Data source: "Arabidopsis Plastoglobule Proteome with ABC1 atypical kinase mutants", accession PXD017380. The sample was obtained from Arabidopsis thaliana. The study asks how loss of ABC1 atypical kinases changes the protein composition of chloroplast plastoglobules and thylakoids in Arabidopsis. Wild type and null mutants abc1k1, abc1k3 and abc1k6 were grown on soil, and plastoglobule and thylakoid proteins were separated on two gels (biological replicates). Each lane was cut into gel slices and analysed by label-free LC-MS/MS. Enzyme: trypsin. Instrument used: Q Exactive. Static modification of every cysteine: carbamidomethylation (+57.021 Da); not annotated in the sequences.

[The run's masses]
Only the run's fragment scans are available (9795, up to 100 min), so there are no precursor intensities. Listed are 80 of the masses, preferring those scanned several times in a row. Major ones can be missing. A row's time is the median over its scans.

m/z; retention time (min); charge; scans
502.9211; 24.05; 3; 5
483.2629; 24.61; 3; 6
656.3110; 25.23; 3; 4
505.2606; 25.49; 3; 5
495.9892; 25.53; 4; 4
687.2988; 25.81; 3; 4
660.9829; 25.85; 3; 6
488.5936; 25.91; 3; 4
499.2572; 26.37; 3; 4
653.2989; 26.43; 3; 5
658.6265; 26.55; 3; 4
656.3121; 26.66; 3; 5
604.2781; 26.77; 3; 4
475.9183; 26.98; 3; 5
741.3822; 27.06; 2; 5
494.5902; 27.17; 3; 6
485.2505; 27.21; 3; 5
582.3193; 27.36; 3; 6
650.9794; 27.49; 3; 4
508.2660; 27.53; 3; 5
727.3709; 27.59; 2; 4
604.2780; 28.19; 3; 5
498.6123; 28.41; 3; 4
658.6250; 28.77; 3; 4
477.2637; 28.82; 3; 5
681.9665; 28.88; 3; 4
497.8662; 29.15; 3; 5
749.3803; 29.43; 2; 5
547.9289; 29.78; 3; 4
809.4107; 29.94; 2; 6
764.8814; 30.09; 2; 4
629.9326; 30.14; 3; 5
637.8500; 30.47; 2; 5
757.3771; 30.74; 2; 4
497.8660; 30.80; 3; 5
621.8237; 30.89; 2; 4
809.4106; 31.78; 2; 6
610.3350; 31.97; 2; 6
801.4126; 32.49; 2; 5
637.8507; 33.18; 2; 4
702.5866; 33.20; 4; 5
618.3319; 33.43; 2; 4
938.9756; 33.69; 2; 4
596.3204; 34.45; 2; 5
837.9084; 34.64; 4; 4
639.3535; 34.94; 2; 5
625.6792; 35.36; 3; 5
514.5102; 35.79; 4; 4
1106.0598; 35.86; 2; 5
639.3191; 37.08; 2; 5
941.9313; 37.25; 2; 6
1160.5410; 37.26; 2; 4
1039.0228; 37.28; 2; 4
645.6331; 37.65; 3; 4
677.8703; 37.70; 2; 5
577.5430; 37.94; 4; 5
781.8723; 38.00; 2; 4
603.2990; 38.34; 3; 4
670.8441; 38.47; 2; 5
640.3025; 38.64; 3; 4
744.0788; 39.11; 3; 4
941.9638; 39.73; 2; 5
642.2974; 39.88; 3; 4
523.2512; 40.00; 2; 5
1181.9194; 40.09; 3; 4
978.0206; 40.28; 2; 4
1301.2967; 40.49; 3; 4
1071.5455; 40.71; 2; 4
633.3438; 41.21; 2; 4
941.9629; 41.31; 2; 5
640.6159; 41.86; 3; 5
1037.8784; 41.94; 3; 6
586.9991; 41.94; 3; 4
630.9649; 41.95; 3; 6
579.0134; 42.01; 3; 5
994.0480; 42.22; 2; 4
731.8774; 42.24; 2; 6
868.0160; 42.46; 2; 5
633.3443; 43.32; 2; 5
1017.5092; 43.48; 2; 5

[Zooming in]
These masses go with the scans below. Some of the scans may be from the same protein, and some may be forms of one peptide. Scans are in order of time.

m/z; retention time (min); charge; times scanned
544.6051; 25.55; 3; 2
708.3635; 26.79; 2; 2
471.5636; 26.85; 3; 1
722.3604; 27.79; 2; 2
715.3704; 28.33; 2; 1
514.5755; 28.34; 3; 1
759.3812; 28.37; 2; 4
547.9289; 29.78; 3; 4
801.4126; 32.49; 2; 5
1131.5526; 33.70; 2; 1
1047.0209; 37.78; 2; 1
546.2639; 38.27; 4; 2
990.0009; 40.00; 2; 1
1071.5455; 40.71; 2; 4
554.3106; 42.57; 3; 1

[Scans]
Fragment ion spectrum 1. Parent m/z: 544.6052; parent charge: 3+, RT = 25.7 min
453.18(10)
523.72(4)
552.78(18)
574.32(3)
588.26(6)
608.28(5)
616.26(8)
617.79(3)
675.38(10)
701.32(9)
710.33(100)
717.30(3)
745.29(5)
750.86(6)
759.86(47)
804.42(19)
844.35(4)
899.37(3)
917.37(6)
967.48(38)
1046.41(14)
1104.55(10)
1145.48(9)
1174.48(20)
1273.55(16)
Ion assignments:
574.32	y5
675.38	y6 +T
804.42	y7 +E
967.48	y8 +Y
1104.55	y9 +H
552.78	y9^2+
710.33	y12^2+ +GEE
759.86	y13^2+ +V
701.32	y12-H2O^2+
750.86	y13-H2O^2+
453.18	int(GEEH)
Possible sequences: {"IVGEEHYETAQ[+0.9840]QVK": "50%", "IVGEEHYETAQQ[+0.9840]VK": "50%"}
The peaks do not settle the modification site.
Protein: ATP synthase subunit beta, chloroplastic (atpB, P19366)

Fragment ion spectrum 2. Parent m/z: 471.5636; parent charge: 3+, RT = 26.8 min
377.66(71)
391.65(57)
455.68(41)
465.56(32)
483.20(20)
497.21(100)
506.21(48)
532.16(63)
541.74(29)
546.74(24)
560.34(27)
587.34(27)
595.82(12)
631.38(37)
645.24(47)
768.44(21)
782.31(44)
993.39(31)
Ion assignments:
560.34	y4
631.38	y5 +A
782.31	b6
546.74	b9-H2O^2+
465.56	prec-H2O^3+
Possible sequences: {"GNTYWCAKERK": "60%"}
Protein: F-box protein At2g38590 (At2g38590, Q9ZVI1) (or a close relative), if the peptide is right

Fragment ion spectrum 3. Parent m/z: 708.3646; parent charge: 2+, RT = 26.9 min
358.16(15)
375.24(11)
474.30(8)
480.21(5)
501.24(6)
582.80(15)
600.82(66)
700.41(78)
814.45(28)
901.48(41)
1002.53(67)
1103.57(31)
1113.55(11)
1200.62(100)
Ion assignments:
375.24	y3 +SIR
474.30	y4 +V
700.41	y6 +PE
814.45	y7 +N
901.48	y8 +S
1002.53	y9 +T
1103.57	y10 +T
1200.62	y11 +P
600.82	y11^2+
Possible sequences: {"TNPTTSNPEVSIR": "99%"}
Protein: ATP synthase subunit beta, chloroplastic (atpB, P19366)

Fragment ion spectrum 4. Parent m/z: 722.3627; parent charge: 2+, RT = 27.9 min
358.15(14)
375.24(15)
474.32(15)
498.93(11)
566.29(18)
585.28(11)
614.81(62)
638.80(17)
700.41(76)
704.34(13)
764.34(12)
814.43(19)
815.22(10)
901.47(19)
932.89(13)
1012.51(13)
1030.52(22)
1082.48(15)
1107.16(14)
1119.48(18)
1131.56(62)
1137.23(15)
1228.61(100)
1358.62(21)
Compared with scan 3, this peptide measures about 28.00 Da heavier. The peaks in common include that scan's y6 and y8. Moved by the same mass, divided by the ion's charge: that scan's y9 to 1030.52, y10 to 1131.56, y11 to 1228.61, y11^2+ to 614.81.
Ion assignments:
700.41	y6
814.43	y7 +N
901.47	y8 +S
1030.52	y9 +T[+27.9949]
1131.56	y10 +T
566.29	y10^2+
1228.61	y11 +P
614.81	y11^2+
1012.51	y9-H2O
Possible sequences: {"TNPTT[+27.9949]SNPEVSIR": "80%", "TNPTTS[+27.9949]NPEVSIR": "5%"}
The peaks do not settle the modification site.
Protein: ATP synthase subunit beta, chloroplastic (atpB, P19366)

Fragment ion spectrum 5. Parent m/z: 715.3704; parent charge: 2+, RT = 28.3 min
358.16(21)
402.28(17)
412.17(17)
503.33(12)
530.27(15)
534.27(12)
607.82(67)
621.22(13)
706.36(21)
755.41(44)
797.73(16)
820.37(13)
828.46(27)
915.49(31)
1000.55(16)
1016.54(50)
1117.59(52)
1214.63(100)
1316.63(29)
Ion assignments:
828.46	y7
915.49	y8 +S
1016.54	y9 +T
1117.59	y10 +T
1214.63	y11 +P
607.82	y11^2+
706.36	prec-H2O^2+
Possible sequences: {"TNPTTSNPE[+14.0157]VSIR": "30%", "TNPTTSNPEVSIR[+14.0157]": "5%"}
The peaks do not settle the modification site.
Protein: ATP synthase subunit beta, chloroplastic (atpB, P19366), if the peptide is right

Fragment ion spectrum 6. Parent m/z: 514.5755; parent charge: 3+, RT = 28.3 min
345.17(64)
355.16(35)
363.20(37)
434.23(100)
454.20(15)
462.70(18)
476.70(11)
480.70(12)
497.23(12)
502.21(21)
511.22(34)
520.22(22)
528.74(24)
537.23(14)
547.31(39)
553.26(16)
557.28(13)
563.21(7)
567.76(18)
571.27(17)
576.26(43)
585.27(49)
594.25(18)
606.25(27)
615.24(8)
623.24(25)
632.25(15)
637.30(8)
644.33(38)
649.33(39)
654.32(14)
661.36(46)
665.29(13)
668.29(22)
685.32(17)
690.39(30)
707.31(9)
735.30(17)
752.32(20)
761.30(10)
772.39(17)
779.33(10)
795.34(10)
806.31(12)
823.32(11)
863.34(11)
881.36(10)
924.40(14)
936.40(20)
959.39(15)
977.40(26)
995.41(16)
Ion assignments:
434.23	y4
547.31	y5 +L
661.36	y6 +N
528.74	y9^2+ +NE[+23.9581]Q
585.27	y10^2+ +I
881.36	b8
995.41	b9 +N
345.17	y3-H2O
644.33	y6-NH3
772.39	y7-NH3
924.40	y8-H2O
462.70	y8-H2O^2+
520.22	y9-NH3^2+
576.26	y10-H2O^2+
654.32	y12-H2O^2+
355.16	b4-H2O
735.30	b7-H2O
863.34	b8-H2O
977.40	b9-H2O
Possible sequences: {"ESGVINEQNLAESK + an aluminium ion in place of three protons (+23.958 Da) (site open)": "20%", "ESGVINEQNIAESK, carrying an aluminium ion in place of three protons (+23.958 Da) at an undetermined site": "20%"}
The I/L forms fit the peaks equally well.
Protein: ATP synthase subunit beta, chloroplastic (atpB, P19366), if the peptide is right

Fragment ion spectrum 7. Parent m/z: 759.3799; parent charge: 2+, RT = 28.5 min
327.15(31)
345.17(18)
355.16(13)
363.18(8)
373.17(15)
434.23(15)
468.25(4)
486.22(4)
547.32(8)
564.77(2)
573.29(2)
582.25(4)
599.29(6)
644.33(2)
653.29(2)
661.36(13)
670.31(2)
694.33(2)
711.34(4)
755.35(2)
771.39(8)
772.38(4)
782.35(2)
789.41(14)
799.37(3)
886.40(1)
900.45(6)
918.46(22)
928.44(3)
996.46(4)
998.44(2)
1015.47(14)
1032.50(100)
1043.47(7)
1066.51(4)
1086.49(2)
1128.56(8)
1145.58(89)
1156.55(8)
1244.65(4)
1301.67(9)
Ion assignments:
363.18	y3 +ESK
434.23	y4 +A
547.32	y5 +L
661.36	y6 +N
789.41	y7 +Q
918.46	y8 +E
1032.50	y9 +N
1145.58	y10 +I
573.29	y10^2+
1244.65	y11 +V
1301.67	y12 +G
373.17	b4
644.33	y6-NH3
771.39	y7-H2O
772.38	y7-NH3
900.45	y8-H2O
1015.47	y9-NH3
1128.56	y10-NH3
355.16	b4-H2O
468.25	b5-H2O
711.34	b7-H2O
1066.51	b10-H2O
Possible sequences: {"ESGVINEQNLAESK": "50%", "ESGVINEQNIAESK": "50%"}
The I/L forms fit the peaks equally well.
Protein: ATP synthase subunit beta, chloroplastic (atpB, P19366)

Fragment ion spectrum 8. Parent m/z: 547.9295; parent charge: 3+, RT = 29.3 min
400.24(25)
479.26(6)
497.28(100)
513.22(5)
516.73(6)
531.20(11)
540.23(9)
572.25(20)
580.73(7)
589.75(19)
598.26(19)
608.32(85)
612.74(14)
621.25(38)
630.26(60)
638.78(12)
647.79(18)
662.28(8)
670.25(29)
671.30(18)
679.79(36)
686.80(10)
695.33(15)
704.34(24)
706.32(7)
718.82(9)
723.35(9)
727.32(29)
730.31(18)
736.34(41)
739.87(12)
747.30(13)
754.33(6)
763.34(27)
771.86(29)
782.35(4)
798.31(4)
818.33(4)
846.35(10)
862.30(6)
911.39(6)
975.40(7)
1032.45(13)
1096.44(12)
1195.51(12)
Ion assignments:
497.28	y5
1096.44	y10
630.26	y11^2+ +Y
679.79	y12^2+ +V
736.34	y13^2+ +L
771.86	y14^2+ +A
747.30	y7-NH3
1032.45	y10-CH4SO
1195.51	y11-CH4SO
598.26	y11-CH4SO^2+
621.25	y11-H2O^2+
647.79	y12-CH4SO^2+
727.32	y13-H2O^2+
763.34	y14-NH3^2+
Possible sequences: {"VALVYGQM[+15.9949]NEPPGAR, carrying an aluminium ion in place of three protons (+23.958 Da) at an undetermined site": "40%"}
Protein: ATP synthase subunit beta, chloroplastic (atpB, P19366), if the peptide is right

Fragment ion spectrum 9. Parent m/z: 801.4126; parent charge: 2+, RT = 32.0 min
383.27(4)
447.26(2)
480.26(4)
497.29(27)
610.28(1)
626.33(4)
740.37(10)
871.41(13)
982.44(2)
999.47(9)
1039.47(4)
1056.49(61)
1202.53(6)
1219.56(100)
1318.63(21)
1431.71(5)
Ion assignments:
497.29	y5
626.33	y6 +E
740.37	y7 +N
871.41	y8 +M
999.47	y9 +Q
1056.49	y10 +G
1219.56	y11 +Y
610.28	y11^2+
1318.63	y12 +V
1431.71	y13 +L
383.27	b4
480.26	y5-NH3
982.44	y9-NH3
1039.47	y10-NH3
1202.53	y11-NH3
Possible sequences: {"VALVYGQMNEPPGAR": "99%"}
Protein: ATP synthase subunit beta, chloroplastic (atpB, P19366)

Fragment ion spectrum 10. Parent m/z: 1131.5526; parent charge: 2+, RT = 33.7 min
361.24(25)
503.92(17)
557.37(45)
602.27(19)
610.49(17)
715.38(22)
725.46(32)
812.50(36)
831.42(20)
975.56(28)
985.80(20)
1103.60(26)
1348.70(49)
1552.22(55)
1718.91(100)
Ion assignments:
361.24	y3 +LTK
557.37	y5 +PV
725.46	y7 +PA
812.50	y8 +S
975.56	y9 +Y
1103.60	y11 +GA
1348.70	y14 +GGM
Possible sequences: {"VGDGDTGPNTGGMGAYSPAPVLTK": "90%"}
Protein: Phosphoribosylamine--glycine ligase, chloroplastic (PUR2, P52420)

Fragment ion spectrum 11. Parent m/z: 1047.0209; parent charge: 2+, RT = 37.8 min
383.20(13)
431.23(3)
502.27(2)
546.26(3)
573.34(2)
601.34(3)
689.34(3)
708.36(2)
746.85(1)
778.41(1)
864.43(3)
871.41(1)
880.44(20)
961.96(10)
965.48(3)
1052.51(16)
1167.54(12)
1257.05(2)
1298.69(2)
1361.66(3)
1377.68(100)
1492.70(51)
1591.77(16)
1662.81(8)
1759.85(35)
Ion assignments:
864.43	y7
965.48	y8 +T
1052.51	y9 +S
1167.54	y10 +D
1377.68	y12 +PL
689.34	y12^2+
1492.70	y13 +D
746.85	y13^2+
1591.77	y14 +V
1662.81	y15 +A
1759.85	y16 +P
880.44	y16^2+
961.96	y17^2+ +Y
431.23	b4
502.27	b5 +A
601.34	b6 +V
573.34	a6
Possible sequences: {"GIYPAVDPLDSTSTM[+15.9949]LQP[+15.9949]R": "65%"}
Protein: ATP synthase subunit beta, chloroplastic (atpB, P19366), if the peptide is right

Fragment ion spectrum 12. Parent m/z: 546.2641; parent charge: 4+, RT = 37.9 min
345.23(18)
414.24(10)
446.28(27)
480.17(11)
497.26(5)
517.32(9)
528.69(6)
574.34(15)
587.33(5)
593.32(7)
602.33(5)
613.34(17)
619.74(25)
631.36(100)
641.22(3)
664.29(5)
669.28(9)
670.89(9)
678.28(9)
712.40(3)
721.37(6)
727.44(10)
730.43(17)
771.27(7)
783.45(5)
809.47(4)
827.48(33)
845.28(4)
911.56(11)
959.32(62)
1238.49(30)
Ion assignments:
345.23	y3 +LGR
446.28	y4 +T
517.32	y5 +A
574.34	y6 +G
631.36	y7 +G
730.43	y8 +V
827.48	y9 +P
414.24	y9^2+
641.22	b6
845.28	b8 +M[+15.9949]G
959.32	b9 +N
613.34	y7-H2O
809.47	y9-H2O
1238.49	b12-H2O
Possible sequences: {"GMDVVDM[+15.9949]GNPLSVPVGGATLGR plus an aluminium ion in place of three protons (+23.958 Da), site not determined": "30%", "GM[+15.9949]DVVDMGNPLSVPVGGATLGR + an aluminium ion in place of three protons (+23.958 Da) (site open)": "10%"}
The peaks do not settle the modification site.
Protein: ATP synthase subunit beta, chloroplastic (atpB, P19366), if the peptide is right

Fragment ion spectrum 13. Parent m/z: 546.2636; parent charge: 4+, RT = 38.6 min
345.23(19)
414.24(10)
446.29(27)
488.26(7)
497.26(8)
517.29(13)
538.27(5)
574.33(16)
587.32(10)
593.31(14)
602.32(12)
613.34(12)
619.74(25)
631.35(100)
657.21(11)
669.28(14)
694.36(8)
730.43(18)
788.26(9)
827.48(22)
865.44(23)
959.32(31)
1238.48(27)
Ion assignments:
345.23	y3 +LGR
574.33	y6 +GAT
631.35	y7 +G
730.43	y8 +V
827.48	y9 +P
414.24	y9^2+
657.21	b6
788.26	b7 +M
959.32	b9 +GN
613.34	y7-H2O
1238.48	b12-H2O
Possible sequences: {"GM[+15.9949]DVVDMGNPLSVPVGGATLGR, carrying an aluminium ion in place of three protons (+23.958 Da) at an undetermined site": "35%", "GMDVVDM[+15.9949]GNPLSVPVGGATLGR, carrying an aluminium ion in place of three protons (+23.958 Da) at an undetermined site": "5%"}
The peaks do not settle the modification site.
Protein: ATP synthase subunit beta, chloroplastic (atpB, P19366), if the peptide is right

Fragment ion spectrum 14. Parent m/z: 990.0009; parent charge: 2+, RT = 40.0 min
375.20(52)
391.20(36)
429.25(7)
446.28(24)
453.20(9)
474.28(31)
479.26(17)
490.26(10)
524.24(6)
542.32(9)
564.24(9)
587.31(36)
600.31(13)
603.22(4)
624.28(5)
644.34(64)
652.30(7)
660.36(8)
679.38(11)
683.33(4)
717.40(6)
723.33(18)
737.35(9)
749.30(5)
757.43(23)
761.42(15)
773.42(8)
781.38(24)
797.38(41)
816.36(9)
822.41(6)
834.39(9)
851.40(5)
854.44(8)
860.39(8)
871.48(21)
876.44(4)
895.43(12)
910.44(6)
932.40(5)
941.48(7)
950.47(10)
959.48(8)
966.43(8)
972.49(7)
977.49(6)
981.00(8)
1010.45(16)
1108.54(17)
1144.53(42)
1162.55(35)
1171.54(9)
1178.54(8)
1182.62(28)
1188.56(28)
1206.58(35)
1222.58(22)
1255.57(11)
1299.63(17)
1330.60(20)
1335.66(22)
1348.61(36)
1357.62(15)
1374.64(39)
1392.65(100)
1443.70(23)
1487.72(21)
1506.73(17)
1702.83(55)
Ion assignments:
391.20	y3 +DTR
490.26	y4 +V
587.31	y5 +P
644.34	y6 +G
757.43	y7 +L
871.48	y8 +N
1010.45	y9 +D[+23.9581]
1206.58	y11 +PV
375.20	b3 +IFN
474.28	b4 +V
773.42	b7 +LGE
1108.54	b10 +PVD[+23.9581]
1222.58	b11 +N
1335.66	b12 +L
1392.65	b13 +G
854.44	y8-NH3
1188.56	y11-H2O
1487.72	y14-H2O
851.40	y16-NH3^2+
1374.64	b13-H2O
446.28	a4
981.00	prec-H2O^2+
Possible sequences: {"IFNVLGEPVDNLGPVDTR with an aluminium ion in place of three protons (+23.958 Da); the site is not settled": "90%"}
Protein: ATP synthase subunit beta, chloroplastic (atpB, P19366)

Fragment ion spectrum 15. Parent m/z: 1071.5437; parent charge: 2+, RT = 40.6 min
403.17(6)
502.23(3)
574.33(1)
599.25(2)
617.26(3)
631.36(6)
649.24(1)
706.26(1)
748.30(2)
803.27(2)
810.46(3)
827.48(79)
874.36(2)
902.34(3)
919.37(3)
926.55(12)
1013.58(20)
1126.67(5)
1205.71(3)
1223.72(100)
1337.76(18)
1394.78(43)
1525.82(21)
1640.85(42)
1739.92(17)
Ion assignments:
574.33	y6
631.36	y7 +G
827.48	y9 +PV
926.55	y10 +V
1013.58	y11 +S
1126.67	y12 +L
1223.72	y13 +P
1337.76	y14 +N
1394.78	y15 +G
1525.82	y16 +M
1640.85	y17 +D
1739.92	y18 +V
403.17	b4
502.23	b5 +V
617.26	b6 +D
748.30	b7 +M
919.37	b9 +GN
810.46	y9-NH3
1205.71	y13-H2O
599.25	b6-H2O
902.34	b9-NH3
Possible sequences: {"GMDVVDMGNPLSVPVGGATLGR": "99%"}
Protein: ATP synthase subunit beta, chloroplastic (atpB, P19366)

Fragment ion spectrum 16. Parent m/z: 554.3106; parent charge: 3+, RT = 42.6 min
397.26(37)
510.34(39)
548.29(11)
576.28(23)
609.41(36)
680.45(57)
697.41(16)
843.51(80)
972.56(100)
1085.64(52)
Ion assignments:
397.26	y3 +HLK
510.34	y4 +L
609.41	y5 +V
680.45	y6 +A
843.51	y7 +Y
972.56	y8 +E
1085.64	y9 +I
576.28	b7
548.29	a7
Possible sequences: {"YGGVGAAIEYAVLHLK": "90%"}
Protein: Beta carbonic anhydrase 1, chloroplastic (BCA1, P27140)

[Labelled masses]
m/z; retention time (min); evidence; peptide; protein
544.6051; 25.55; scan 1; IVGEEHYETAQ[+0.9840]QVK (site uncertain); atpB
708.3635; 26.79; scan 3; TNPTTSNPEVSIR; atpB
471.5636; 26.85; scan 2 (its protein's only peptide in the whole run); GNTYWCAKERK (uncertain); At2g38590 (or a close relative), if the peptide is right (rests on one peptide)
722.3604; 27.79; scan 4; TNPTT[+27.9949]SNPEVSIR (site uncertain); atpB
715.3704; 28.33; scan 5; TNPTTSNPE[+14.0157]VSIR (only a guess); atpB, if the peptide is right
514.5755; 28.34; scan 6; ESGVINEQNLAESK plus an aluminium ion in place of three protons (+23.958 Da), site not determined (only a guess); atpB, if the peptide is right
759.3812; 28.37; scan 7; ESGVINEQNLAESK (I or L uncertain); atpB
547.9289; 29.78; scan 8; VALVYGQM[+15.9949]NEPPGAR, carrying an aluminium ion in place of three protons (+23.958 Da) at an undetermined site (only a guess); atpB, if the peptide is right
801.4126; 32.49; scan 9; VALVYGQMNEPPGAR; atpB
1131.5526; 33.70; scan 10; VGDGDTGPNTGGMGAYSPAPVLTK; PUR2
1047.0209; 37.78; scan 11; GIYPAVDPLDSTSTM[+15.9949]LQP[+15.9949]R (uncertain); atpB, if the peptide is right
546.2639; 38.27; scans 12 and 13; GM[+15.9949]DVVDMGNPLSVPVGGATLGR and an aluminium ion in place of three protons (+23.958 Da), position not fixed by the fragments (only a guess); atpB, if the peptide is right
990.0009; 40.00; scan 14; IFNVLGEPVDNLGPVDTR with an aluminium ion in place of three protons (+23.958 Da); the site is not settled; atpB
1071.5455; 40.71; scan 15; GMDVVDMGNPLSVPVGGATLGR; atpB
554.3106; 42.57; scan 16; YGGVGAAIEYAVLHLK; BCA1

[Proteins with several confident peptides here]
- Scans 1, 3, 4, 7, 9, 14 and 15: 6 peptides of ATP synthase subunit beta, chloroplastic (atpB, P19366). These scans cover residues 3-15, 88-127, 218-246 and 379-392 of its 498 residues. Scans 5, 6, 8, 11, 12 and 13 may belong here too.